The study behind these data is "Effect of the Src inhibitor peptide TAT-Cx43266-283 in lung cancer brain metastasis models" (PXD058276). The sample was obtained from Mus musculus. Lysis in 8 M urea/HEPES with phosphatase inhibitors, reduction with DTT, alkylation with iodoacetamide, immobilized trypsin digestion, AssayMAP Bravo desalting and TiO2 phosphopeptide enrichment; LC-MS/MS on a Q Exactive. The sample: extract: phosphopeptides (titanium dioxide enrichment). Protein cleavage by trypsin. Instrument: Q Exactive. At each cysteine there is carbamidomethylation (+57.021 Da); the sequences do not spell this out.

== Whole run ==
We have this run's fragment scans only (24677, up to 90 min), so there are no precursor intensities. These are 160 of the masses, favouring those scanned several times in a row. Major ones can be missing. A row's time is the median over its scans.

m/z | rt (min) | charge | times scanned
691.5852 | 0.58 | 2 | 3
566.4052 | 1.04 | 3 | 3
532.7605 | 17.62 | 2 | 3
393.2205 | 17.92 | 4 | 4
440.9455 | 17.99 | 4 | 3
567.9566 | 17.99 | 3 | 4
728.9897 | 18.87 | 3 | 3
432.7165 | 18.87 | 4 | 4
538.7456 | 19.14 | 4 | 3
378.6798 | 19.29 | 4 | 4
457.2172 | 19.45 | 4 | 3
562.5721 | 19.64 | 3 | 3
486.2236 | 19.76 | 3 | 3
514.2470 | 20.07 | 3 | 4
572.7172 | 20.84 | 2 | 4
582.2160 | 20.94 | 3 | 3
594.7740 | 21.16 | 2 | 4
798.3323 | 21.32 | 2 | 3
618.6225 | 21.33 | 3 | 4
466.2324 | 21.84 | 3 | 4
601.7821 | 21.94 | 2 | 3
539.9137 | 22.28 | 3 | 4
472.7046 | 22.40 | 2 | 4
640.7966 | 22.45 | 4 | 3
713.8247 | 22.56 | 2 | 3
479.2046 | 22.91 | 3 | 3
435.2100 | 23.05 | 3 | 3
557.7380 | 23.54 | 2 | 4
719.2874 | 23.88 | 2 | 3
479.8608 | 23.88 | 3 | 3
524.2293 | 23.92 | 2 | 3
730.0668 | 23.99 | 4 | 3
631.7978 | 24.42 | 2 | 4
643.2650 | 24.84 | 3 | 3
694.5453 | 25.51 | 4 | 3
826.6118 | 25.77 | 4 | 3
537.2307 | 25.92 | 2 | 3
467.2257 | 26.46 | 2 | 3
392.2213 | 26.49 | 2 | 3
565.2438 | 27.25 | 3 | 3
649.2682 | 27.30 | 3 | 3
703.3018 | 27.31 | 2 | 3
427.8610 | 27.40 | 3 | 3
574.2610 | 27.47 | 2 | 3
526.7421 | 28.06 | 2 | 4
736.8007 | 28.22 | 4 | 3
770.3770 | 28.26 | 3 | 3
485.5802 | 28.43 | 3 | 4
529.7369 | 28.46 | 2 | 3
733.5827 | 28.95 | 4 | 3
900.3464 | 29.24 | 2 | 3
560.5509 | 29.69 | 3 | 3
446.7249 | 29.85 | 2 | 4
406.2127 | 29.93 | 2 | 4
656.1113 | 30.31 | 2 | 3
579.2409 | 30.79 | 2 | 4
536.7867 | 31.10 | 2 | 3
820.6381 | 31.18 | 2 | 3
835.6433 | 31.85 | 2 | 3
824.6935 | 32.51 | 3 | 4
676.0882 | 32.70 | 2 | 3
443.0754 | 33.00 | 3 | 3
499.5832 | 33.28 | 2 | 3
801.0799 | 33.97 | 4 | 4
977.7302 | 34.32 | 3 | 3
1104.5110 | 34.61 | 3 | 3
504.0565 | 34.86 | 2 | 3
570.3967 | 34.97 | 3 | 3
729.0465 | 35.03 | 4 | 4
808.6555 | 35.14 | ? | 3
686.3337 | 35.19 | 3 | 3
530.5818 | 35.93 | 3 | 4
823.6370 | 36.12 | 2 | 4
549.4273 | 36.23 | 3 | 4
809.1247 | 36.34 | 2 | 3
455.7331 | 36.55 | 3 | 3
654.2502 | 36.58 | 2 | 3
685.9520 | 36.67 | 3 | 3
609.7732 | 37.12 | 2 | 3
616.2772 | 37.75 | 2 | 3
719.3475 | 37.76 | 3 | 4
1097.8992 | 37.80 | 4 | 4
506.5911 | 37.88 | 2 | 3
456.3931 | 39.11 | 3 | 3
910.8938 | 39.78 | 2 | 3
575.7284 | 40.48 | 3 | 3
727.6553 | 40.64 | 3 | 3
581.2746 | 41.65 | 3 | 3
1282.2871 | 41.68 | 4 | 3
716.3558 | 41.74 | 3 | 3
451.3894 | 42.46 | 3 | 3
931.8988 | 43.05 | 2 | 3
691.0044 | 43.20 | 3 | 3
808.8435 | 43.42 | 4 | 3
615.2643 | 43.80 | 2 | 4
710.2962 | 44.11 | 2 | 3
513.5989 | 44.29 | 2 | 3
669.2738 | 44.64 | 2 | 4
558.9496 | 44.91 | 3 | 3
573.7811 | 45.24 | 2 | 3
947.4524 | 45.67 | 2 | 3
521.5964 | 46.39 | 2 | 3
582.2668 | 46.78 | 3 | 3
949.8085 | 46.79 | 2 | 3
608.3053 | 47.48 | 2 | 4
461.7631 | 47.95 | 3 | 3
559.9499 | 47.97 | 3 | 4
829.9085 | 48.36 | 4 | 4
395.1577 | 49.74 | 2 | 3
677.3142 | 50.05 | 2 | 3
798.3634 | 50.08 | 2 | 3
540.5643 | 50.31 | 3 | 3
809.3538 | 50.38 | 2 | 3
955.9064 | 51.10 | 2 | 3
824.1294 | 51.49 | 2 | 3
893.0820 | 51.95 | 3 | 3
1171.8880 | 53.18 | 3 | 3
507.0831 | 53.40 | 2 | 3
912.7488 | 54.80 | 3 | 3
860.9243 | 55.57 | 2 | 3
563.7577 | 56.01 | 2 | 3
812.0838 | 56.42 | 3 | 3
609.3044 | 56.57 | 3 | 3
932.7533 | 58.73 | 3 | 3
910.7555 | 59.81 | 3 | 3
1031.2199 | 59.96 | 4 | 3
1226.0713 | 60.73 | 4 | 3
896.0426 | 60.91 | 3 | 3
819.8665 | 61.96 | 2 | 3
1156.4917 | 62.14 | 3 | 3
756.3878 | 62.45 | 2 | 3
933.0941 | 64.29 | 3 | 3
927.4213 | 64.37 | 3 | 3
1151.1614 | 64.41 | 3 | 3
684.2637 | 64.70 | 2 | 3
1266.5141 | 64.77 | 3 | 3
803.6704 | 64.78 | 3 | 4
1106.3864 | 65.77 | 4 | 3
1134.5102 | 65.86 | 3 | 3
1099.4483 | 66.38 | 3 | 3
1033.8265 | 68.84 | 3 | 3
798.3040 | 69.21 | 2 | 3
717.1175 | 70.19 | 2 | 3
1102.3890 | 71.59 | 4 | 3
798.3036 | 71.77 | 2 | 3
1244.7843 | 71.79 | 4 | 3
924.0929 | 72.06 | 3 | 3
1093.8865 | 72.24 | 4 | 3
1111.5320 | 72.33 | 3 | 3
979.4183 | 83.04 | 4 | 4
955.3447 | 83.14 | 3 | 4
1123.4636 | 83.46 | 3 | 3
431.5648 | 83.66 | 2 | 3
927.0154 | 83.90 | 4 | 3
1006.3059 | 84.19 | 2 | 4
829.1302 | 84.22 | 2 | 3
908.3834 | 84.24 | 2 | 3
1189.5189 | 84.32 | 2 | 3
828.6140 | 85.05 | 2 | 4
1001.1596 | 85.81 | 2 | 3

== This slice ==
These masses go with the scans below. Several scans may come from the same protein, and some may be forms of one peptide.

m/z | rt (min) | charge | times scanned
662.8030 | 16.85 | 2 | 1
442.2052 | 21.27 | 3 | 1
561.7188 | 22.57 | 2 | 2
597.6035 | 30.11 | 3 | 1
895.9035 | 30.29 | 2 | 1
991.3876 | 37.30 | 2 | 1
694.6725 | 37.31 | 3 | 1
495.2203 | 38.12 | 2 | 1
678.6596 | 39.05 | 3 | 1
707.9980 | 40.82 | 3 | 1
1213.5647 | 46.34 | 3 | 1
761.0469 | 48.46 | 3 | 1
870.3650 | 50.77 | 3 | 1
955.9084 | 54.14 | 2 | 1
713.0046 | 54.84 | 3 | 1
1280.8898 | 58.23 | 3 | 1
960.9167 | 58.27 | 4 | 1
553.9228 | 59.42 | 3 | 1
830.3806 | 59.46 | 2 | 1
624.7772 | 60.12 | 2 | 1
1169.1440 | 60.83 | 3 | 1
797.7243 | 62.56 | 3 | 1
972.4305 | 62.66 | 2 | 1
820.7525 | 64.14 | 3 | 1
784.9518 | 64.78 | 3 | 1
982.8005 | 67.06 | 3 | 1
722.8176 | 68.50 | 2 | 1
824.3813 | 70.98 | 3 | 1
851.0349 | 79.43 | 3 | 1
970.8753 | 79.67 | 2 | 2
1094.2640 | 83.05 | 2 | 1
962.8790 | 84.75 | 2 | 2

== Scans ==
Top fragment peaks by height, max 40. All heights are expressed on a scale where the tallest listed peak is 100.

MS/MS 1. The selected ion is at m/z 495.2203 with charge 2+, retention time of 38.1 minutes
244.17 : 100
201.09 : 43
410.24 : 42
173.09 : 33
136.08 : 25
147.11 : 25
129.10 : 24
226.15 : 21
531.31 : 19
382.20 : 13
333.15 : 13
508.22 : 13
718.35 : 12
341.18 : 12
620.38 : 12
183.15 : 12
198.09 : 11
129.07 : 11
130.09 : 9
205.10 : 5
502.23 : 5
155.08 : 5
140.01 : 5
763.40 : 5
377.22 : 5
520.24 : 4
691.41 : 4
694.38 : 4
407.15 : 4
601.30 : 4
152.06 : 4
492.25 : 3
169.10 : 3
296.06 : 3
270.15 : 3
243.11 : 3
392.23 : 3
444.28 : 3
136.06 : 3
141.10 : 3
Peptide: GAS[Phospho]YSSIPK
Chance of being right: 0.99
From: Filamin-C (Flnc, Q8VHX6)
Ions assigned: b2 (129.07) | y1-H2O (129.10) | y1-NH3 (130.09) | Imm-Y (136.08) | y1 (147.11) | b3-H3PO4 (198.09) | y2-H2O (226.15) | y2 (244.17) | b3 (296.06) | y7-H3PO4++ (382.20) | y4 (444.28) | y5 (531.31) | y6 (694.38) | y7-H3PO4 (763.40)

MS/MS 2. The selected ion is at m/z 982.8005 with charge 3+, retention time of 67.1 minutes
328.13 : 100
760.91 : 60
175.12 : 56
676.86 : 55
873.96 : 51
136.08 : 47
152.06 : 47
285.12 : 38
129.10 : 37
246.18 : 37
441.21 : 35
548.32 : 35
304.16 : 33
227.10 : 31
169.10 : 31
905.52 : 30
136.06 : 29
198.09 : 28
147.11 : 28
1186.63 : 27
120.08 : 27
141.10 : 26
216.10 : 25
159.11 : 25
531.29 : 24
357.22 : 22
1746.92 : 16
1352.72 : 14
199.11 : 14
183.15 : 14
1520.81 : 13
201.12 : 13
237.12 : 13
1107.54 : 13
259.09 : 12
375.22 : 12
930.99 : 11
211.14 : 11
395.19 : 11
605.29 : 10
Peptide: unknown

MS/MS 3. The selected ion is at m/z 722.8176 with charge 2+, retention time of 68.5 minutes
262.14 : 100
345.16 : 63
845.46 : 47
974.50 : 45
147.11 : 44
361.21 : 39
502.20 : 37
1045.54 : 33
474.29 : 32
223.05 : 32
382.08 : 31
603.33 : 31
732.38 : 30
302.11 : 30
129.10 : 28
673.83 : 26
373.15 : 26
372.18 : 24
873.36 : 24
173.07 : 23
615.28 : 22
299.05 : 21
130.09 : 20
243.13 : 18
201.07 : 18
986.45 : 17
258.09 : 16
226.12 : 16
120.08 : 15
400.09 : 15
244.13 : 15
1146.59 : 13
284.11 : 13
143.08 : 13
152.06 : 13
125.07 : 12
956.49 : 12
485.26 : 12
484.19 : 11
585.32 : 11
Peptide: S[Phospho]MTAELEELVDK
Chance of being right: 0.99
From: a variant or close relative of SH3 and multiple ankyrin repeat domains protein 2 (Shank2, Q80Z38)
Ions assigned: y1-H2O (129.10) | y1-NH3 (130.09) | y1 (147.11) | b2-H3PO4 (201.07) | internal-EL (243.13) | y2-H2O (244.13) | y2 (262.14) | b2 (299.05) | b3-H3PO4 (302.11) | y3 (361.21) | internal-ELE (372.18) | b4-H3PO4 (373.15) | b3-H2O (382.08) | b3 (400.09) | y4 (474.29) | internal-LEEL (485.26) | b5-H3PO4 (502.20) | y5-H2O (585.32) | y5 (603.33) | b6-H3PO4 (615.28) | parent-H3PO4++ (673.83) | y6 (732.38) | y7 (845.46) | b8-H3PO4 (873.36) | y8-H2O (956.49) | y8 (974.50) | b9-H3PO4 (986.45) | y9 (1045.54) | y10 (1146.59)

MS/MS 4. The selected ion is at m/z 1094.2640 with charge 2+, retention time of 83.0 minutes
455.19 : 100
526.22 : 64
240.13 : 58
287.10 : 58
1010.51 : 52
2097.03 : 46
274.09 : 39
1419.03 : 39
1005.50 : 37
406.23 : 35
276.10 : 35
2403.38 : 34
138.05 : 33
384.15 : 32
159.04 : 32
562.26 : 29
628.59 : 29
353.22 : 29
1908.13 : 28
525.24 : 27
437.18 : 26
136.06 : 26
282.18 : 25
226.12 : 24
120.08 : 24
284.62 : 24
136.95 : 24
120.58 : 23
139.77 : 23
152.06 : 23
Peptide: unassigned

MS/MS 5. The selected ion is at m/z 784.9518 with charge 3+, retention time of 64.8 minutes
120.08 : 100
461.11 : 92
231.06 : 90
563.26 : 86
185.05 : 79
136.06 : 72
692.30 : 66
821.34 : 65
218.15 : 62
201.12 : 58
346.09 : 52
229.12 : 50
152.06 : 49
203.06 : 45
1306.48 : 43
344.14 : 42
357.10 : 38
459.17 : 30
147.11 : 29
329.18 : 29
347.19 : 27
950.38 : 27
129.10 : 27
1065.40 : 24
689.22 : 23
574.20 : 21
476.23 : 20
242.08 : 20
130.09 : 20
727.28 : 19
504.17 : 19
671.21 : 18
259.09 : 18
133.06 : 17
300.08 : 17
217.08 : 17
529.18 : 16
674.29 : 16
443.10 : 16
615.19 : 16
Peptide: DDDDIDLFGS[Phospho]DDEEESEEAK
Chance of being right: 0.99
From: Elongation factor 1-beta (Eef1b, O70251)
Ions assigned: Imm-F (120.08) | y1-H2O (129.10) | y1-NH3 (130.09) | y1 (147.11) | y2-NH3 (201.12) | a2 (203.06) | internal-ES (217.08) | y2 (218.15) | internal-DI (229.12) | b2 (231.06) | internal-EE (259.09) | y3-H2O (329.18) | internal-DDI (344.14) | b3 (346.09) | y3 (347.19) | b4-H2O (443.10) | internal-DDDI (459.17) | b4 (461.11) | y4 (476.23) | y5 (563.26) | b5 (574.20) | b6-H2O (671.21) | y6-H2O (674.29) | b6 (689.22) | y6 (692.30) | y13-H3PO4++ (727.28) | y7 (821.34) | y8 (950.38) | y12-H3PO4 (1306.48)

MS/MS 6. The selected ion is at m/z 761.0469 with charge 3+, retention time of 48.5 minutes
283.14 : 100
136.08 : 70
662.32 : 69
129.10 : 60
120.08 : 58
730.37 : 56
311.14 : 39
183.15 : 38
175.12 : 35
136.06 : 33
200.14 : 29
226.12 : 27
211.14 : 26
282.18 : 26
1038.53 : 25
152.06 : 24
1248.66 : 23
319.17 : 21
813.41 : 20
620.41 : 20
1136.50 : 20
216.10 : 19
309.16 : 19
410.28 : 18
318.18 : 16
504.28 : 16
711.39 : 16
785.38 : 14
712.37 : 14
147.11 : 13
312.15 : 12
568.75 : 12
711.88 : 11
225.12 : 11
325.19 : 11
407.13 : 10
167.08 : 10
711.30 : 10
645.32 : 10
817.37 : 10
Peptide: FYTNPIAKPIPQT[Phospho]PESVGNK
Chance of being right: 0.90
From: Nuclear pore complex protein Nup98-Nup96 (Nup98, Q6PFD9)
Ions assigned: Imm-F (120.08) | y1-H2O (129.10) | Imm-Y (136.08) | y1 (147.11) | internal-PI-CO (183.15) | internal-AK (200.14) | internal-PI (211.14) | internal-TN (216.10) | internal-PQ (226.12) | internal-PIA (282.18) | a2 (283.14) | b2 (311.14) | y3 (318.18) | internal-NPI (325.19) | internal-PQT[Phospho] (407.13) | internal-PIAK (410.28) | y5 (504.28) | y10++ (568.75) | internal-PIAKPI (620.41) | y7-H2O (712.37) | y7 (730.37) | y8-H3PO4 (813.41) | y10-H3PO4 (1038.53) | y10 (1136.50) | y12-H3PO4 (1248.66)

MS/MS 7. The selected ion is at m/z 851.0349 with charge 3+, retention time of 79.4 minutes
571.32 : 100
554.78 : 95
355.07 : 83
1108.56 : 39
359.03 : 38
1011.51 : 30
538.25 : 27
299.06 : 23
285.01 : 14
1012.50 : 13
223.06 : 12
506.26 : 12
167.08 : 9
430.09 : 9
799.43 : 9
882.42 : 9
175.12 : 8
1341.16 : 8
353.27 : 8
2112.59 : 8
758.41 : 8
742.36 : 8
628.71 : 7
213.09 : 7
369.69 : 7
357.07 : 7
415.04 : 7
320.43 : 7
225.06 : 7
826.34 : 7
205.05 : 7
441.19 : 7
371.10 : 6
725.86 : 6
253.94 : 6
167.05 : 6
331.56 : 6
Peptide: S[Phospho]QPPS[Phospho]PGLIAS[Phospho]PAPPDLDPEAVR
Chance of being right: 0.80
Alternatives: something unlisted - 0.20
From: Rootletin (Crocc, Q8CJ40), if the peptide is right
Ions assigned: y1 (175.12) | internal-PD (213.09) | y9++ (506.26) | internal-PPDLD (538.25) | y10++ (554.78) | y5 (571.32) | y7 (799.43) | b8-H3PO4 (826.34) | y9 (1011.51) | y10 (1108.56)

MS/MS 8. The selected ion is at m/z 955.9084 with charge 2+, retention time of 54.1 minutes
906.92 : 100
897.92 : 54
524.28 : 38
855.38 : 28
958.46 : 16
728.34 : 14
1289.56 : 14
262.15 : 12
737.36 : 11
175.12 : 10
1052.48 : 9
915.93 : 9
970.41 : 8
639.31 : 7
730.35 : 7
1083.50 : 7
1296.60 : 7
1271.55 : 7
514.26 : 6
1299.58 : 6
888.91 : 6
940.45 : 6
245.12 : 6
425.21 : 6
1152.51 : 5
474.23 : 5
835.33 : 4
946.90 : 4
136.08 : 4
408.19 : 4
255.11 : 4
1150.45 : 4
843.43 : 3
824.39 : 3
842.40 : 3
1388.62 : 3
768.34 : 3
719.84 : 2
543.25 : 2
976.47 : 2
Peptide: ELDRFS[Phospho]LDSEDVYSR
Chance of being right: 0.99
From: SH3 and multiple ankyrin repeat domains protein 2 (Shank2, Q80Z38)
Ions assigned: Imm-Y (136.08) | y1 (175.12) | y2-NH3 (245.12) | y2 (262.15) | y3-NH3 (408.19) | y3 (425.21) | b4 (514.26) | y4 (524.28) | y5 (639.31) | y12-H3PO4++ (728.34) | b6-H3PO4 (730.35) | y14-H3PO4++ (842.40) | b7-H3PO4 (843.43) | y7 (855.38) | parent-H3PO4++ (906.92) | parent-H2O++ (946.90) | b8-H3PO4 (958.46) | y8 (970.41) | y9 (1083.50) | y10-H3PO4 (1152.51) | b11-H3PO4 (1289.56) | y11-H3PO4 (1299.58) | b12-H3PO4 (1388.62)

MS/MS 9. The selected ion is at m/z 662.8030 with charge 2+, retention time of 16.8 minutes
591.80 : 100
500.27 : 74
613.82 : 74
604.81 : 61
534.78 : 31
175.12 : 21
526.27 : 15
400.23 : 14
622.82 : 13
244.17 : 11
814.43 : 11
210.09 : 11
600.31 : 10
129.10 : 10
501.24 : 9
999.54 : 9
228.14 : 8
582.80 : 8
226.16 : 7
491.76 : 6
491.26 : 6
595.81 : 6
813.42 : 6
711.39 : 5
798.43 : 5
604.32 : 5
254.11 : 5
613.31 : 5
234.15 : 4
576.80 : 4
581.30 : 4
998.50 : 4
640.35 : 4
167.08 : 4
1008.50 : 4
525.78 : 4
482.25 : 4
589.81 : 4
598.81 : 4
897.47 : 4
Peptide: GTS[Phospho]PSSATRPQR
Chance of being right: 0.85
Alternatives: something unlisted - 0.15
From: Nuclear pore complex protein Nup93 (Nup93, Q8BJ71)
Ions assigned: y1 (175.12) | y3 (400.23) | y9-H2O++ (491.26) | y9-NH3++ (491.76) | y9++ (500.27) | y10-H3PO4++ (534.78) | internal-PSSATR (600.31) | parent-H3PO4++ (613.82) | y5-NH3 (640.35) | y6-NH3 (711.39) | y7-NH3 (798.43) | y9 (999.54)

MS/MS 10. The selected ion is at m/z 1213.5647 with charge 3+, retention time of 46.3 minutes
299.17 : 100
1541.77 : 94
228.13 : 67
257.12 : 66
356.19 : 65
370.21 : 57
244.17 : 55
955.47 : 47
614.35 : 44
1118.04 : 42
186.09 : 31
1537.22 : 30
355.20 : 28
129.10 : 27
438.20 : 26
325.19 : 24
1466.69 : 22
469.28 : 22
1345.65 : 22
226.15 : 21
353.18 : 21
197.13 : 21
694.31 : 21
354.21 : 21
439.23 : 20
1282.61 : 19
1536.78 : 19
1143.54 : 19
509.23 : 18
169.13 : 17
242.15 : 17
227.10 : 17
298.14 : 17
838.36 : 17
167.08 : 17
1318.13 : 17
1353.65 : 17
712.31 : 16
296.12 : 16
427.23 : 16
Peptide: INAAVAS[Phospho]PEAASNQPEAASTHPVTTSTPEDLEQPK
Chance of being right: 0.90
From: Protein PML (Pml, Q60953)
Ions assigned: y1-H2O (129.10) | internal-PV-CO (169.13) | internal-NA (186.09) | internal-PV (197.13) | y2-H2O (226.15) | internal-PE (227.10) | b2 (228.13) | internal-AAV (242.15) | y2 (244.17) | internal-NAA (257.12) | internal-PEA (298.14) | b3 (299.17) | b4-NH3 (353.18) | y3-H2O (354.21) | y3-NH3 (355.20) | internal-NAAV (356.19) | b4 (370.21) | b5 (469.28) | y5 (614.35) | internal-PEDLEQ (712.31) | y8 (955.47) | y21++ (1118.04) | y24++ (1282.61) | y25++ (1318.13) | y12 (1345.65) | y26++ (1353.65) | y28++ (1466.69) | y14 (1541.77)

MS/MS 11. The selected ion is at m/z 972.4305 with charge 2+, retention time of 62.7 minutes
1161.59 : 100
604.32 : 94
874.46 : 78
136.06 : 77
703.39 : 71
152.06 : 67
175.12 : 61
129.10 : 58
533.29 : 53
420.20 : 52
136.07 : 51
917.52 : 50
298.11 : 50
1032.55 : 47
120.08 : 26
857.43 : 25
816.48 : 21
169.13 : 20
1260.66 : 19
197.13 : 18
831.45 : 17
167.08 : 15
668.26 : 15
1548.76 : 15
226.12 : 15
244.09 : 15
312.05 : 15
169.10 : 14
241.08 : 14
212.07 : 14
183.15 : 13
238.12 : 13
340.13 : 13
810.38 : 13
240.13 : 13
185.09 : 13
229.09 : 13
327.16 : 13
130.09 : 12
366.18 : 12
Peptide: NNS[Phospho]SSNVEDTIVALNMR
Chance of being right: 0.90
Alternatives: NNSSS[Phospho]NVEDTIVALNMR - 0.05
From: Nuclear pore complex protein Nup98-Nup96 (Nup98, Q6PFD9)
Ions assigned for the leading candidate: y1 (175.12) | b2-NH3 (212.07) | b2 (229.09) | b3-H3PO4 (298.11) | y3 (420.20) | y4 (533.29) | y5 (604.32) | y6 (703.39) | y7 (816.48) | y8 (917.52) | y9 (1032.55) | y10 (1161.59) | y11 (1260.66) | y14 (1548.76)

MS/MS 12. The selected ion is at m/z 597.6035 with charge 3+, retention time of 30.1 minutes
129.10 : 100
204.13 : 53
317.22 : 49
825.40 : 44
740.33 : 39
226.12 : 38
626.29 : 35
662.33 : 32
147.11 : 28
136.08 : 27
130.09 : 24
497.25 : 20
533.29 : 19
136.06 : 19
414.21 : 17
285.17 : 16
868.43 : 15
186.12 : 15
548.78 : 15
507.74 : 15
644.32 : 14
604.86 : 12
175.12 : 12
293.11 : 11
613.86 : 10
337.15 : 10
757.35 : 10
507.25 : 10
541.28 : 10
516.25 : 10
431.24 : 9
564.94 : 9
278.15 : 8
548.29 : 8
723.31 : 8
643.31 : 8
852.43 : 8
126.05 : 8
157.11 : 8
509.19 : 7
Peptide: RQET[Phospho]ENKYETDLGK
Chance of being right: 0.99
From: SH3 and multiple ankyrin repeat domains protein 2 (Shank2, Q80Z38)
Ions assigned: y1-H2O (129.10) | y1-NH3 (130.09) | Imm-Y (136.08) | y1 (147.11) | y2-H2O (186.12) | y2 (204.13) | b2 (285.17) | internal-YE (293.11) | y3 (317.22) | b3 (414.21) | b4-H3PO4 (497.25) | internal-YETD (509.19) | b8-H3PO4++ (516.25) | y5 (533.29) | parent-H3PO4+++ (564.94) | b5-H3PO4 (626.29) | y6-H2O (644.32) | b6-H3PO4 (740.33) | y7 (825.40) | b7-H3PO4 (868.43)

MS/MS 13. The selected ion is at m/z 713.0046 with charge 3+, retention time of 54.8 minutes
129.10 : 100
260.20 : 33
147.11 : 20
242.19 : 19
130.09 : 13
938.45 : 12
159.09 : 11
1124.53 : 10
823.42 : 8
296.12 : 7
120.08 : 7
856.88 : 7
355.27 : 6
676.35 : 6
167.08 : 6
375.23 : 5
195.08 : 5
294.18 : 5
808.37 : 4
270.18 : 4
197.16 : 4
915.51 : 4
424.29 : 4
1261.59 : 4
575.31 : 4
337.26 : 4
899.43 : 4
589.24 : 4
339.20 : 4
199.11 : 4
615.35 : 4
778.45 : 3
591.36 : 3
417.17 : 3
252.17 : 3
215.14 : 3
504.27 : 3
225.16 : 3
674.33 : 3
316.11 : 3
Peptide: LKIS[Phospho]PEQHWDFTAEDLK
Chance of being right: 0.99
From: Dual specificity mitogen-activated protein kinase kinase 4 (Map2k4, P47809)
Ions assigned: Imm-F (120.08) | y1-H2O (129.10) | y1-NH3 (130.09) | y1 (147.11) | Imm-W (159.09) | b2-NH3 (225.16) | b2 (242.19) | y2 (260.20) | internal-AED (316.11) | b3-H2O (337.26) | b3 (355.27) | y3 (375.23) | b4-H3PO4 (424.29) | y4 (504.27) | y5 (575.31) | y6 (676.35) | b7-H3PO4 (778.45) | y13++ (808.37) | y7 (823.42) | y15-H3PO4++ (899.43) | b8-H3PO4 (915.51) | y8 (938.45) | y9 (1124.53) | y10 (1261.59)

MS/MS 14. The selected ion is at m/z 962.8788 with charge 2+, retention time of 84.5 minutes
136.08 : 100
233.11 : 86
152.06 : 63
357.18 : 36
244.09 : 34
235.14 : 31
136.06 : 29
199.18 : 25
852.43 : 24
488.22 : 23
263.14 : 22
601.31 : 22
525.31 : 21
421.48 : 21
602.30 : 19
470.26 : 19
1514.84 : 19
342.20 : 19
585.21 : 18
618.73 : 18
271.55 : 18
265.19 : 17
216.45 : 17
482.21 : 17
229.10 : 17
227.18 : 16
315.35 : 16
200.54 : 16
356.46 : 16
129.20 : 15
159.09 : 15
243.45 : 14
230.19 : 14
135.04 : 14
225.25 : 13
Peptide: ILDQMPAT[Phospho]PSS[Phospho]PMYVD
Chance of being right: 0.70
Alternatives: ILDQMPAT[Phospho]PS[Phospho]SPMYVD - 0.10; ILDQMPATPS[Phospho]S[Phospho]PMYVD - 0.05
From: Dual specificity mitogen-activated protein kinase kinase 4 (Map2k4, P47809)
Ions assigned for the leading candidate: Imm-Y (136.08) | a2 (199.18) | b2 (227.18) | y2 (233.11) | b3 (342.20) | internal-LDQ (357.18) | b4 (470.26) | internal-LDQM (488.22) | b5 (601.31) | b8-H3PO4 (852.43)

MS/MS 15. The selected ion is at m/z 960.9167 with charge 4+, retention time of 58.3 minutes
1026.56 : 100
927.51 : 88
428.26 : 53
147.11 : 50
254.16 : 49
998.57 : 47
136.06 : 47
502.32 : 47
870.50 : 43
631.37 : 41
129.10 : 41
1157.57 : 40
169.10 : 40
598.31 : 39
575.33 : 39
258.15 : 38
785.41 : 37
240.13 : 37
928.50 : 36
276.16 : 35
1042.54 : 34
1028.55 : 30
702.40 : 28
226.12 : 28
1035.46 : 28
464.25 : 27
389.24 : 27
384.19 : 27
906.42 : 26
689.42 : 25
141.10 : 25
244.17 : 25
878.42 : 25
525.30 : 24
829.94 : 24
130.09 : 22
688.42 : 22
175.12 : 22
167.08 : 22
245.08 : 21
Peptide: RPQFS[Phospho]PIESCQAEAAAASNGTGDEEDDGPAAELLEK
Chance of being right: 0.90
From: HEAT repeat-containing protein 3 (Heatr3, Q8BQM4)
Ions assigned: y1-H2O (129.10) | y1-NH3 (130.09) | internal-PA-CO (141.10) | y1 (147.11) | internal-PA (169.10) | internal-PQ (226.12) | internal-PAA (240.13) | internal-DE (245.08) | b2 (254.16) | y2-H2O (258.15) | y2 (276.16) | y3 (389.24) | y4 (502.32) | b5-H3PO4 (598.31) | y5 (631.37) | y6 (702.40) | y8 (870.50) | b7 (906.42) | y9 (927.51) | b8 (1035.46) | y10 (1042.54) | y11 (1157.57)

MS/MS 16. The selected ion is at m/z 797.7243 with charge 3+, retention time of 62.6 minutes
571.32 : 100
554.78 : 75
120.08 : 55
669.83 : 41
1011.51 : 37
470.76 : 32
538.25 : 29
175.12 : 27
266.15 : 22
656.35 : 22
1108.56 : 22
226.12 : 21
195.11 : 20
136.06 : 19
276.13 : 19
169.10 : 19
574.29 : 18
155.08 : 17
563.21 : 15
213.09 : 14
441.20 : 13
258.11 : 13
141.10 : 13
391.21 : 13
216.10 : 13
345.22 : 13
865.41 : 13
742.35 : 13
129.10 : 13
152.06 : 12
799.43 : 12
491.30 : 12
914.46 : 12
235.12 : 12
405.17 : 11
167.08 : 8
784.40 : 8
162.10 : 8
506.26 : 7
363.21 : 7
Peptide: SQPPSPGLIAS[Phospho]PAPPDLDPEAVR
Chance of being right: 0.60
Alternatives: SQPPS[Phospho]PGLIASPAPPDLDPEAVR - 0.30
From: Rootletin (Crocc, Q8CJ40)
Ions assigned for the leading candidate: y1 (175.12) | b2 (216.10) | internal-PAP (266.15) | y3 (345.22) | y7-H2O++ (391.21) | internal-PDLD (441.20) | y9++ (506.26) | internal-PPDLD (538.25) | y10++ (554.78) | y5 (571.32) | y7 (799.43) | y8 (914.46) | y9 (1011.51) | y10 (1108.56)

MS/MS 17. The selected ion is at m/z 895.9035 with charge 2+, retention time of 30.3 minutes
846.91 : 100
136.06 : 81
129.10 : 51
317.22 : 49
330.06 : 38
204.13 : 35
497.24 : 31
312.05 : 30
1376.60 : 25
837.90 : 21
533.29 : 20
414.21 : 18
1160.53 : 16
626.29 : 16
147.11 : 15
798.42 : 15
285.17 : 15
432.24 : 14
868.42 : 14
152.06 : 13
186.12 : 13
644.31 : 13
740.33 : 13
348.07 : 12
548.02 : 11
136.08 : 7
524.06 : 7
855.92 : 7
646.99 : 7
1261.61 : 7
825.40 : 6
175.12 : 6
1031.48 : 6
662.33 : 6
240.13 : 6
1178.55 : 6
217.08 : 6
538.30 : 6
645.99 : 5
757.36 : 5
The same neutral mass as scan 12, in a different charge state and at about the same time. Recurring here: that scan's b2, b3, y1, y2, y3, y5 and y7.
Peptide: RQET[Phospho]ENKYETDLGK
Chance of being right: 0.99
From: SH3 and multiple ankyrin repeat domains protein 2 (Shank2, Q80Z38)
Ions assigned: y1-H2O (129.10) | Imm-Y (136.08) | y1 (147.11) | y2-H2O (186.12) | y2 (204.13) | internal-TD (217.08) | b2 (285.17) | y3 (317.22) | b3 (414.21) | y4 (432.24) | b4-H3PO4 (497.24) | y5 (533.29) | b5-H3PO4 (626.29) | y6 (662.33) | b6-H3PO4 (740.33) | y7 (825.40) | parent-H3PO4++ (846.91) | b7-H3PO4 (868.42) | b8-H3PO4 (1031.48) | b9-H3PO4 (1160.53) | b11-H3PO4 (1376.60)

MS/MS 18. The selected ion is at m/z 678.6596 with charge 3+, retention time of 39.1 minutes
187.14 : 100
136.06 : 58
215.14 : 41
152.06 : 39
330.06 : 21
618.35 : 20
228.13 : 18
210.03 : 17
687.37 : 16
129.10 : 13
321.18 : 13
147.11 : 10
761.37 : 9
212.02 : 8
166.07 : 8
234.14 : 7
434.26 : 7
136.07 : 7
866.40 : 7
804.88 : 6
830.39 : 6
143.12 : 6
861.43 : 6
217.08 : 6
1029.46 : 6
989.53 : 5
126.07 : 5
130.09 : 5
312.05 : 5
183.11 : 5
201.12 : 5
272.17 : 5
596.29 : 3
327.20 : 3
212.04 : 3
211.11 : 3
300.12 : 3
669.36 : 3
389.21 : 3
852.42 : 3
Peptide: TLLSETSSQSSKS[Phospho]PSLSSK
Chance of being right: 0.90
From: Ubiquitin carboxyl-terminal hydrolase 24 (Usp24, B1AY13)
Ions assigned: y1-H2O (129.10) | y1-NH3 (130.09) | y1 (147.11) | internal-LS-H2O (183.11) | a2 (187.14) | internal-LS (201.12) | b2 (215.14) | internal-SE (217.08) | y2 (234.14) | y3 (321.18) | y4 (434.26) | y6 (618.35) | y7-H3PO4 (687.37) | y15-H3PO4++ (761.37) | y16-H3PO4++ (804.88) | y17-H3PO4++ (861.43) | y10-H3PO4 (989.53)
Further peaks fit a co-eluting peptide: INVYYNEAAGNK, charge 2, m/z 678.33; its peaks: b2 (228.13) | b3 (327.20) | y4 (389.21) | y8 (866.40) | y9 (1029.46)

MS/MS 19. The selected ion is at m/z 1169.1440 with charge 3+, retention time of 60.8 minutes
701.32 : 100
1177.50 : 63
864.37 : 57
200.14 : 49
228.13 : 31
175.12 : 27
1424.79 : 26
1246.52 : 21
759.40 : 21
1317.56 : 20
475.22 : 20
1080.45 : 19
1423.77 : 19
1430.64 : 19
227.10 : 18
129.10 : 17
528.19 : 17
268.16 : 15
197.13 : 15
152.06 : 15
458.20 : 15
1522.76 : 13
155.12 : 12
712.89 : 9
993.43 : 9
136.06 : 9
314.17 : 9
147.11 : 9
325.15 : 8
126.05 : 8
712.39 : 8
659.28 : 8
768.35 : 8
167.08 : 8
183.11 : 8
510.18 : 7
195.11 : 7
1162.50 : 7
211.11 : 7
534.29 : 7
Peptide: NLNNSNLFS[Phospho]PVNHDSEDLAS[Phospho]PSEYPENGER
Chance of being right: 0.70
Alternatives: NLNNS[Phospho]NLFSPVNHDSEDLAS[Phospho]PSEYPENGER - 0.15; something unlisted - 0.15
From: Nuclear pore complex protein Nup98-Nup96 (Nup98, Q6PFD9)
Ions assigned for the leading candidate: y1 (175.12) | internal-PV (197.13) | a2 (200.14) | b2-NH3 (211.11) | internal-PE (227.10) | b2 (228.13) | b3-NH3 (325.15) | y4-NH3 (458.20) | y4 (475.22) | y12-H3PO4++ (659.28) | y6 (701.32) | y7 (864.37) | y8 (993.43) | y9 (1080.45) | y21-H3PO4++ (1162.50) | y10 (1177.50) | y11-H3PO4 (1246.52) | y12-H3PO4 (1317.56) | y13-H3PO4 (1430.64)

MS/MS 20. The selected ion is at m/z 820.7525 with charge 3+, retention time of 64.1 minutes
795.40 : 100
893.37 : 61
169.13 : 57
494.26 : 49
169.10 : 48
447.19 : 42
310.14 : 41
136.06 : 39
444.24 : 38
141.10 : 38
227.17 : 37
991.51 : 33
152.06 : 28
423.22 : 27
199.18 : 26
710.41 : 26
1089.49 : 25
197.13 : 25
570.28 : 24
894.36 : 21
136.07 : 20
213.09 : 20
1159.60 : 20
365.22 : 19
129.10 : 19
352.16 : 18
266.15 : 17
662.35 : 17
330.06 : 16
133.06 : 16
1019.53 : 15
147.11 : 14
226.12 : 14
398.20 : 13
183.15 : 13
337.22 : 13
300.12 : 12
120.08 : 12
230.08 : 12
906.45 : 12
Peptide: LLAPDSLPPDLAPAPVPQGS[Phospho]PAEK
Chance of being right: 0.90
From: Telomerase Cajal body protein 1 (Wrap53, Q8VC51)
Ions assigned: y1-H2O (129.10) | internal-AP-CO (141.10) | y1 (147.11) | internal-AP (169.10) | internal-PV-CO (169.13) | internal-PV (197.13) | a2 (199.18) | internal-PD (213.09) | internal-PQ (226.12) | b2 (227.17) | internal-PAP (266.15) | internal-PDS (300.12) | internal-PPD (310.14) | internal-PAPV (365.22) | y8-H3PO4++ (398.20) | internal-LPPD (423.22) | y4 (444.24) | y8++ (447.19) | internal-PPDLA (494.26) | y6-H3PO4 (570.28) | b7 (710.41) | y8-H3PO4 (795.40) | y8 (893.37) | y10-H3PO4 (991.51) | b10 (1019.53) | y10 (1089.49) | y12-H3PO4 (1159.60)

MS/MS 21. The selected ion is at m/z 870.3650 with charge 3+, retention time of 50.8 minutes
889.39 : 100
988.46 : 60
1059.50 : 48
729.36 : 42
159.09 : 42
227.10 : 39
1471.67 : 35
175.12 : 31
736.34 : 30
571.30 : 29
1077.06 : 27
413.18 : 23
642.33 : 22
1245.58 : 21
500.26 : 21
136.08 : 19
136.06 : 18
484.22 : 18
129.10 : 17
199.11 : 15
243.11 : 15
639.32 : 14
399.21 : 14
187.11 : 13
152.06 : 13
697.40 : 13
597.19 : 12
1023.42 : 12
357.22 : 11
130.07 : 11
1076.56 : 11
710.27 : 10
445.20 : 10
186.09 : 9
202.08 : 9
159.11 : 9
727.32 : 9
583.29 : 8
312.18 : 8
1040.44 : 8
Peptide: SNS[Phospho]DNNLNAGAPEWAVCSAATSHR
Chance of being right: 0.90
Alternatives: S[Phospho]NSDNNLNAGAPEWAVCSAATSHR - 0.05
From: SH3 and multiple ankyrin repeat domains protein 2 (Shank2, Q80Z38)
Ions assigned for the leading candidate: Imm-W (159.09) | y1 (175.12) | internal-NA (186.09) | internal-PE-CO (199.11) | b2 (202.08) | internal-PE (227.10) | internal-NAG (243.11) | y2 (312.18) | y3 (399.21) | internal-PEW (413.18) | y8++ (445.20) | internal-APEW (484.22) | y4 (500.26) | y5 (571.30) | internal-PEWAV (583.29) | y6 (642.33) | y7 (729.36) | y13++ (736.34) | y8 (889.39) | y9 (988.46) | b11-H3PO4 (1040.44) | y10 (1059.50) | y11 (1245.58) | y13 (1471.67)

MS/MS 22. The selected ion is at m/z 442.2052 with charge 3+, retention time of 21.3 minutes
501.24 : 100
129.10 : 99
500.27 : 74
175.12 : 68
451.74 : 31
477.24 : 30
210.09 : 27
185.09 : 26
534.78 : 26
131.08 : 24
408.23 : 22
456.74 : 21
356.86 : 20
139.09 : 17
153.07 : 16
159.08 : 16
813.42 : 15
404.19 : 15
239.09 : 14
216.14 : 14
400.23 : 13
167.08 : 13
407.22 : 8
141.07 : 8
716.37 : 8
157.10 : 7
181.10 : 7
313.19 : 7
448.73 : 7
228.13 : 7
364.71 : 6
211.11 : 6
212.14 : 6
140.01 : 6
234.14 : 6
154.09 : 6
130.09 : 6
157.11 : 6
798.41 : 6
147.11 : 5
The same neutral mass as scan 9, at another charge, but 4 min later. The peaks in common include that scan's y1, y3 and y9++.
Peptide: GTS[Phospho]PSSATRPQR
Chance of being right: 0.99
From: Nuclear pore complex protein Nup93 (Nup93, Q8BJ71)
Ions assigned: a2 (131.08) | b2-H2O (141.07) | y1-H2O (157.11) | b2 (159.08) | y1 (175.12) | y6++ (364.71) | y3 (400.23) | y7++ (408.23) | y8++ (451.74) | y9++ (500.27) | y10-H3PO4++ (534.78) | y7-NH3 (798.41)

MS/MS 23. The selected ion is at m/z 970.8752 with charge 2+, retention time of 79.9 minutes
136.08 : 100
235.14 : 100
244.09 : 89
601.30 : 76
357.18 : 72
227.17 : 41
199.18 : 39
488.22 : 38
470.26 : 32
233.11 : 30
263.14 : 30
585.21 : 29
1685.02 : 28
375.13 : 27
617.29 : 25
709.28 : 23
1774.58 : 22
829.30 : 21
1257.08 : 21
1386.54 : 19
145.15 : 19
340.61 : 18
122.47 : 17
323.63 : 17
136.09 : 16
Peptide: ILDQMPAT[Phospho]PSS[Phospho]PM[Oxidation]YVD
Chance of being right: 0.75
Alternatives: ILDQMPATPS[Phospho]S[Phospho]PM[Oxidation]YVD - 0.10; something unlisted - 0.15
From: Dual specificity mitogen-activated protein kinase kinase 4 (Map2k4, P47809)
Ions assigned for the leading candidate: Imm-Y (136.08) | a2 (199.18) | b2 (227.17) | y2 (233.11) | internal-LDQ (357.18) | internal-DQM (375.13) | b4 (470.26) | internal-LDQM (488.22) | b5 (601.30) | y6-H3PO4 (709.28)

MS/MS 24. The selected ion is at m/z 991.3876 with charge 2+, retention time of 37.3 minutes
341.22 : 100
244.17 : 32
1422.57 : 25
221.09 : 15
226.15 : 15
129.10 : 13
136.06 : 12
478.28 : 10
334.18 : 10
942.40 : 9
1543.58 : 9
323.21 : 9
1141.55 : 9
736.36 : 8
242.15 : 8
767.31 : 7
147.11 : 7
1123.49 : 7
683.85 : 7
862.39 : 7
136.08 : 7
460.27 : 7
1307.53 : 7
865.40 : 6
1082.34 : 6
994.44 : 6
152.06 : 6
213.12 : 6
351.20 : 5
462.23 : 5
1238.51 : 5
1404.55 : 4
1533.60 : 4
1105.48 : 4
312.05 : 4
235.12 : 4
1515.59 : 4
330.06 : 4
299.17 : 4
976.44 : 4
Peptide: YGLQDS[Phospho]DEEEEEHPPK
Chance of being right: 0.99
From: Nuclear pore complex protein Nup98-Nup96 (Nup98, Q6PFD9)
Ions assigned: y1-H2O (129.10) | Imm-Y (136.08) | y1 (147.11) | b2 (221.09) | y2-H2O (226.15) | internal-HP (235.12) | internal-LQ (242.15) | y2 (244.17) | internal-GLQ (299.17) | y3-H2O (323.21) | b3 (334.18) | y3 (341.22) | y4-H2O (460.27) | b4 (462.23) | y4 (478.28) | y6 (736.36) | y7 (865.40) | parent-H3PO4++ (942.40) | y8-H2O (976.44) | y8 (994.44) | y9-H2O (1105.48) | y9 (1123.49) | y10 (1238.51) | y11-H3PO4 (1307.53) | y12-H3PO4 (1422.57) | b13-H3PO4 (1543.58)

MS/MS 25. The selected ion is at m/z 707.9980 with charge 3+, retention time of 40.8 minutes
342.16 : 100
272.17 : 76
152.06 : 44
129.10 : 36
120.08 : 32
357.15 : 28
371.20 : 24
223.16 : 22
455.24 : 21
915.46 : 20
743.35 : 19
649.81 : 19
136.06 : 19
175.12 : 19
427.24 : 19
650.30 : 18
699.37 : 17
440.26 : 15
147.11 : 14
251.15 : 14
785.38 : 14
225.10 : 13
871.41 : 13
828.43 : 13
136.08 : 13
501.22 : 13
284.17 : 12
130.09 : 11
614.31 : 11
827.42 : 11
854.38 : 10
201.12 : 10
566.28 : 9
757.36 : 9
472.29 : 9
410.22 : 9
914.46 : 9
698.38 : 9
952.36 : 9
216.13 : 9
Peptide: FGHIPSKGETVQEICS[Phospho]PR
Chance of being right: 0.90
From: Nuclear pore complex protein Nup98-Nup96 (Nup98, Q6PFD9)
Ions assigned: Imm-F (120.08) | y1 (175.12) | internal-TV (201.12) | internal-SK (216.13) | internal-HI-CO (223.16) | internal-HI (251.15) | y2 (272.17) | b3 (342.16) | a4 (427.24) | b4 (455.24) | y4-H3PO4 (501.22) | y5-H3PO4 (614.31) | y6-H3PO4 (743.35) | y14-H3PO4++ (785.38) | y7-H3PO4 (871.41) | y7-NH3 (952.36)

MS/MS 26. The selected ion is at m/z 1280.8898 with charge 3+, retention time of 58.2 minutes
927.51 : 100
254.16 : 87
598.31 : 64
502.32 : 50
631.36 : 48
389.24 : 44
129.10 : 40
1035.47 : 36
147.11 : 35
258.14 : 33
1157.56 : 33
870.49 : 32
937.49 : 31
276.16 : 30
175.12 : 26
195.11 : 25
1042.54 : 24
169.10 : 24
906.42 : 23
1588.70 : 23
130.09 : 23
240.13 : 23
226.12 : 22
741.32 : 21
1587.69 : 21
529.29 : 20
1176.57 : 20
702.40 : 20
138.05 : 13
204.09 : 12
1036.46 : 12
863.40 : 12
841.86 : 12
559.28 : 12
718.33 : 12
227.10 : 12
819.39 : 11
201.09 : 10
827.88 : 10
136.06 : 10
The same neutral mass as scan 15, in a different charge state and at about the same time. Recurring here: that scan's y3, y4, y5, y6, y8, y9, y10 and y11.
Peptide: RPQFS[Phospho]PIESCQAEAAAASNGTGDEEDDGPAAELLEK
Chance of being right: 0.99
From: HEAT repeat-containing protein 3 (Heatr3, Q8BQM4)
Ions assigned: y1-H2O (129.10) | y1-NH3 (130.09) | y1 (147.11) | internal-PA (169.10) | internal-AE (201.09) | internal-PQ (226.12) | internal-PAA (240.13) | b2 (254.16) | y2-H2O (258.14) | y2 (276.16) | y3 (389.24) | y4 (502.32) | b4 (529.29) | b5-H3PO4 (598.31) | y5 (631.36) | y6 (702.40) | b12++ (741.32) | b15-H3PO4++ (827.88) | b16-H3PO4++ (863.40) | y8 (870.49) | b7 (906.42) | y9 (927.51) | b8-H3PO4 (937.49) | b8 (1035.47) | y21-NH3++ (1036.46) | y10 (1042.54) | y11 (1157.56) | y15 (1587.69) | y15 iso1 (1588.70)

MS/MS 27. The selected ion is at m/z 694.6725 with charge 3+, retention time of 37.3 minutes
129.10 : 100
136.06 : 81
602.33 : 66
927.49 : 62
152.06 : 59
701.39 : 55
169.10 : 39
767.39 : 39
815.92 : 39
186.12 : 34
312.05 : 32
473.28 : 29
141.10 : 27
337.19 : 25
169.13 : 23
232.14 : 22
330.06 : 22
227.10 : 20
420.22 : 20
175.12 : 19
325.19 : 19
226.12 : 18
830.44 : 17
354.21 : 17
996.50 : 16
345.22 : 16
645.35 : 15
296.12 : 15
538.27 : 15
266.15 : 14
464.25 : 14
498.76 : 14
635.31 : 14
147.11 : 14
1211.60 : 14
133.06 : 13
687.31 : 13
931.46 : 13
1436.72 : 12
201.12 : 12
Peptide: GKPAPPPQSQS[Phospho]PEVEQLGR
Chance of being right: 0.95
From: Nuclear pore complex protein Nup98-Nup96 (Nup98, Q6PFD9)
Ions assigned: b2-NH3 (169.10) | y1 (175.12) | b2 (186.12) | internal-PQ (226.12) | internal-PE (227.10) | y2 (232.14) | b3-NH3 (266.15) | b4-NH3 (337.19) | y3 (345.22) | b4 (354.21) | internal-PPPQ (420.22) | y8++ (464.25) | y4 (473.28) | y9-H3PO4++ (498.76) | y5 (602.33) | y6 (701.39) | y14-H3PO4++ (767.39) | y15-H3PO4++ (815.92) | y7 (830.44) | y8 (927.49) | y9-H3PO4 (996.50) | y11-H3PO4 (1211.60) | y13-H3PO4 (1436.72)

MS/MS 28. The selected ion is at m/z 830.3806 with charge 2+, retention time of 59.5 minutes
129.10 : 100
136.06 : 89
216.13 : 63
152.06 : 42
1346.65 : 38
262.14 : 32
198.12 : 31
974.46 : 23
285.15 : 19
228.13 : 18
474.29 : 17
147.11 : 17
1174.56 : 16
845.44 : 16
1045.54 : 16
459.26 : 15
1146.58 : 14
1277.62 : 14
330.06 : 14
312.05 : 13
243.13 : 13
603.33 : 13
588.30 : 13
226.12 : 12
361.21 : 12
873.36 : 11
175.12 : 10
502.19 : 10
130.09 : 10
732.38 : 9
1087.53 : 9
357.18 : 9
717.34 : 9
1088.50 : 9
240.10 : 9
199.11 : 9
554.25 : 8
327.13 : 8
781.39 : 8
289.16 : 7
Against scan 3, this peptide measures about 215.13 Da heavier. Recurring here: that scan's y1, y2, y3, y4, y5, y6, y9 and y10.
Peptide: SKS[Phospho]MTAELEELVDK
Chance of being right: 0.98
From: a variant or close relative of SH3 and multiple ankyrin repeat domains protein 2 (Shank2, Q80Z38)
Ions assigned: y1-H2O (129.10) | y1-NH3 (130.09) | y1 (147.11) | b2-H2O (198.12) | b2-NH3 (199.11) | b2 (216.13) | internal-EL (243.13) | y2 (262.14) | b3-H3PO4 (285.15) | y3 (361.21) | y4 (474.29) | y5 (603.33) | y6 (732.38) | parent-H3PO4++ (781.39) | y9 (1045.54) | b10-H3PO4 (1088.50) | y10 (1146.58) | y11 (1277.62) | y12-H3PO4 (1346.65)

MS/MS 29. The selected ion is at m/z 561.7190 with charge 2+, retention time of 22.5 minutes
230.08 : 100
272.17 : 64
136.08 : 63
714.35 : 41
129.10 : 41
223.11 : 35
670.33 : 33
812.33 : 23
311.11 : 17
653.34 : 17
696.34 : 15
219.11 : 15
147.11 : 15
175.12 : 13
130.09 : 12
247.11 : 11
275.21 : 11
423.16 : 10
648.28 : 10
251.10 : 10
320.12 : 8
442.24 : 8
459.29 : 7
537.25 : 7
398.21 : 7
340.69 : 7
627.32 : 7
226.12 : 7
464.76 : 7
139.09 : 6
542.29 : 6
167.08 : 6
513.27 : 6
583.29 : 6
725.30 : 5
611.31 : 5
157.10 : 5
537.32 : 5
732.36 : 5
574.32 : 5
Peptide: YM[Oxidation]SGQTS[Phospho]PR
Chance of being right: 0.95
From: Rab5 GDP/GTP exchange factor (Rabgef1, Q9JM13)
Ions assigned: Imm-Y (136.08) | y1 (175.12) | b2-CH4SO (247.11) | y2 (272.17) | b2 (311.11) | y4-H3PO4 (442.24) | y6-H3PO4 (627.32) | y7-H3PO4 (714.35) | y6 (725.30) | y7 (812.33)

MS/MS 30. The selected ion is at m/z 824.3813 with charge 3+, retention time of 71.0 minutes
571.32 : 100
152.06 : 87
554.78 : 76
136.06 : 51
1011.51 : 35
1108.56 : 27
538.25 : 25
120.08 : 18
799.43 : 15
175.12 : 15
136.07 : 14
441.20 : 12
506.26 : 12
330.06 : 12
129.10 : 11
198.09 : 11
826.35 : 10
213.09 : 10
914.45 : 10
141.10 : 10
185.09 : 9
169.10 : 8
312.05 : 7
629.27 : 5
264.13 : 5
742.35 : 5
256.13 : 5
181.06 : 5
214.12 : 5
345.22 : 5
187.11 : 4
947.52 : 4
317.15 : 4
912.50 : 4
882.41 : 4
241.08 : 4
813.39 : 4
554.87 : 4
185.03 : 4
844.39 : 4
Peptide: SQPPS[Phospho]PGLIAS[Phospho]PAPPDLDPEAVR
Chance of being right: 0.40
Alternatives: S[Phospho]QPPSPGLIAS[Phospho]PAPPDLDPEAVR - 0.25; S[Phospho]QPPS[Phospho]PGLIASPAPPDLDPEAVR - 0.20
From: Rootletin (Crocc, Q8CJ40)
Ions assigned for the leading candidate: internal-PA-CO (141.10) | internal-PA (169.10) | y1 (175.12) | internal-PD-CO (185.09) | b2-H2O (198.09) | internal-PD (213.09) | y3 (345.22) | internal-PDLD (441.20) | y9++ (506.26) | internal-PPDLD (538.25) | y10++ (554.78) | y5 (571.32) | internal-PPS[Phospho]PGL (629.27) | y7 (799.43) | b8-H2O (826.35) | y8 (914.45) | y9 (1011.51) | y10 (1108.56)

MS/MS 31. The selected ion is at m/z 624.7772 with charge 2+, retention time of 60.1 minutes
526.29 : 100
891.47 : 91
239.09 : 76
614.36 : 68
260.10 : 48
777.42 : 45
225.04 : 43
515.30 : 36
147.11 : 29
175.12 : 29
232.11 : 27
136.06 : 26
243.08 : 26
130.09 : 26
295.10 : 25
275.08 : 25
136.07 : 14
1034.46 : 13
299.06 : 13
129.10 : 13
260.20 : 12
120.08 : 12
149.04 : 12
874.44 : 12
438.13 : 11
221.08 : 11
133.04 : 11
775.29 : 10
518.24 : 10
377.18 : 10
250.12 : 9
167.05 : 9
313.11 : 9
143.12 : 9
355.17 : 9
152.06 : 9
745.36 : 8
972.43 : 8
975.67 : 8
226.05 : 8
Peptide: VCNYVS[Phospho]WIK
Chance of being right: 0.95
From: Serine protease 1 (PRSS1, P00760, Bos taurus), a common contaminant
Ions assigned: y1-H2O (129.10) | y1-NH3 (130.09) | Imm-C(cam) (133.04) | Imm-Y (136.07) | y1 (147.11) | a2 (232.11) | b2 (260.10) | y2 (260.20) | internal-CN (275.08) | internal-NYV (377.18) | y4-H3PO4 (515.30) | y5-H3PO4 (614.36) | y6-H3PO4 (777.42) | y7-H3PO4 (891.47) | y7-NH3 (972.43)

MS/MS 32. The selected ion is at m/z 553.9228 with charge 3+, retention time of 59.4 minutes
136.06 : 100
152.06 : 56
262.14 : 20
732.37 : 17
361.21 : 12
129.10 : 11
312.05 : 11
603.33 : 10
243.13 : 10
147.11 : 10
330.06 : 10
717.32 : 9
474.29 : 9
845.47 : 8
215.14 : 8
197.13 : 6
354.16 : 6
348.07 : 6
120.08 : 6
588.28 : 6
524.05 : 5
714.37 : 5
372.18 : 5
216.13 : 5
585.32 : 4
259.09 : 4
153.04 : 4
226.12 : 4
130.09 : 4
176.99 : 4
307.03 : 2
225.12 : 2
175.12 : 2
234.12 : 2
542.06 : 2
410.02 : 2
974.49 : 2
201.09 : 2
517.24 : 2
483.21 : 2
Same neutral mass as scan 28, in a different charge state and at about the same time. The peaks in common include scan 28's b2, y1, y2, y3, y4, y5 and y6.
Peptide: SKS[Phospho]MTAELEELVDK
Chance of being right: 0.55
Alternatives: SKSMT[Phospho]AELEELVDK - 0.35
From: a variant or close relative of SH3 and multiple ankyrin repeat domains protein 2 (Shank2, Q80Z38)
Ions assigned for the leading candidate: y1-H2O (129.10) | y1-NH3 (130.09) | y1 (147.11) | b2 (216.13) | y2 (262.14) | internal-ELE-H2O (354.16) | y3 (361.21) | internal-ELE (372.18) | y4 (474.29) | b5-H3PO4 (517.24) | y5-H2O (585.32) | b6-H3PO4 (588.28) | y5 (603.33) | y6-H2O (714.37) | b7-H3PO4 (717.32) | y6 (732.37)

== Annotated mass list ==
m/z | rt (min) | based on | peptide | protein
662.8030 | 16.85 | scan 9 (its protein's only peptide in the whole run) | GTS[Phospho]PSSATRPQR | Nup93 (rests on one peptide)
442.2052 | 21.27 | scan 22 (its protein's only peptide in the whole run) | GTS[Phospho]PSSATRPQR | Nup93 (rests on one peptide)
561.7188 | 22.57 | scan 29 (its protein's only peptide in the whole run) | YM[Oxidation]SGQTS[Phospho]PR | Rabgef1 (rests on one peptide)
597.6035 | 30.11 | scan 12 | RQET[Phospho]ENKYETDLGK | Shank2
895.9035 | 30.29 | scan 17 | RQET[Phospho]ENKYETDLGK | Shank2
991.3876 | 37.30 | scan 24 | YGLQDS[Phospho]DEEEEEHPPK | Nup98
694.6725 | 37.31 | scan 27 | GKPAPPPQSQS[Phospho]PEVEQLGR | Nup98
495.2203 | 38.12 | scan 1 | GAS[Phospho]YSSIPK | Flnc
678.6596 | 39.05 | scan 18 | TLLSETSSQSSKS[Phospho]PSLSSK | Usp24
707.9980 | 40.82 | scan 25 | FGHIPSKGETVQEICS[Phospho]PR | Nup98
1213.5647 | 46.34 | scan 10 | INAAVAS[Phospho]PEAASNQPEAASTHPVTTSTPEDLEQPK | Pml
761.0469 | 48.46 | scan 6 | FYTNPIAKPIPQT[Phospho]PESVGNK | Nup98
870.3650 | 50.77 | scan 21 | SNS[Phospho]DNNLNAGAPEWAVCSAATSHR (site uncertain) | Shank2
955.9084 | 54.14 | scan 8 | ELDRFS[Phospho]LDSEDVYSR | Shank2
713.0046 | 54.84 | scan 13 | LKIS[Phospho]PEQHWDFTAEDLK | Map2k4
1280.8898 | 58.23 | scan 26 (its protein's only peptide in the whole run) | RPQFS[Phospho]PIESCQAEAAAASNGTGDEEDDGPAAELLEK | Heatr3 (rests on one peptide)
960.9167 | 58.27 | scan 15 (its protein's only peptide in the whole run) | RPQFS[Phospho]PIESCQAEAAAASNGTGDEEDDGPAAELLEK | Heatr3 (rests on one peptide)
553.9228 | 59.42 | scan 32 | SKS[Phospho]MTAELEELVDK (site uncertain) | a variant or close relative of Shank2
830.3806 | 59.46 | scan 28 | SKS[Phospho]MTAELEELVDK | a variant or close relative of Shank2
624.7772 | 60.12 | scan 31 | VCNYVS[Phospho]WIK | PRSS1 of Bos taurus, a contaminant
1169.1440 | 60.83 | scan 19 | NLNNSNLFS[Phospho]PVNHDSEDLAS[Phospho]PSEYPENGER (site uncertain) | Nup98
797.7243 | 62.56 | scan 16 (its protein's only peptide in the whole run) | SQPPSPGLIAS[Phospho]PAPPDLDPEAVR (site uncertain) | Crocc (rests on one peptide)
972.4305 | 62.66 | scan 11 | NNS[Phospho]SSNVEDTIVALNMR (site uncertain) | Nup98
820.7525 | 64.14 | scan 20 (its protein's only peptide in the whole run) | LLAPDSLPPDLAPAPVPQGS[Phospho]PAEK | Wrap53 (rests on one peptide)
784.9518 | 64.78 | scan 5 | DDDDIDLFGS[Phospho]DDEEESEEAK | Eef1b
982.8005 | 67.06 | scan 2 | no label | -
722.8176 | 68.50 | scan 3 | S[Phospho]MTAELEELVDK | a variant or close relative of Shank2
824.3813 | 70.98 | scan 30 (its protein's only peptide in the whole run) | SQPPS[Phospho]PGLIAS[Phospho]PAPPDLDPEAVR (site uncertain) | Crocc (rests on one peptide)
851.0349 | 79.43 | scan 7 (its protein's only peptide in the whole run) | S[Phospho]QPPS[Phospho]PGLIAS[Phospho]PAPPDLDPEAVR (uncertain) | Crocc, if the peptide is right (rests on one peptide)
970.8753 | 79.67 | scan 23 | ILDQMPAT[Phospho]PSS[Phospho]PM[Oxidation]YVD (site uncertain) | Map2k4
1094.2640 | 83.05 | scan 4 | no label | -
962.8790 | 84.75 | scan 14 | ILDQMPAT[Phospho]PSS[Phospho]PMYVD (site uncertain) | Map2k4

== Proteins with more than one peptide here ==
- Scans 3, 8, 12, 17, 21, 28 and 32: 5 peptides of SH3 and multiple ankyrin repeat domains protein 2 (Shank2, Q80Z38) or of its close relatives.
- Scans 6, 11, 19, 24, 25 and 27: 6 peptides of Nuclear pore complex protein Nup98-Nup96 (Nup98, Q6PFD9). These scans cover residues 604-633, 658-694, 883-898, 924-942 and 1012-1029 of its 1816 residues.
- Scans 13, 14 and 23: 2 peptides of Dual specificity mitogen-activated protein kinase kinase 4 (Map2k4, P47809). These scans cover residues 85-101 and 382-397 of its 397 residues.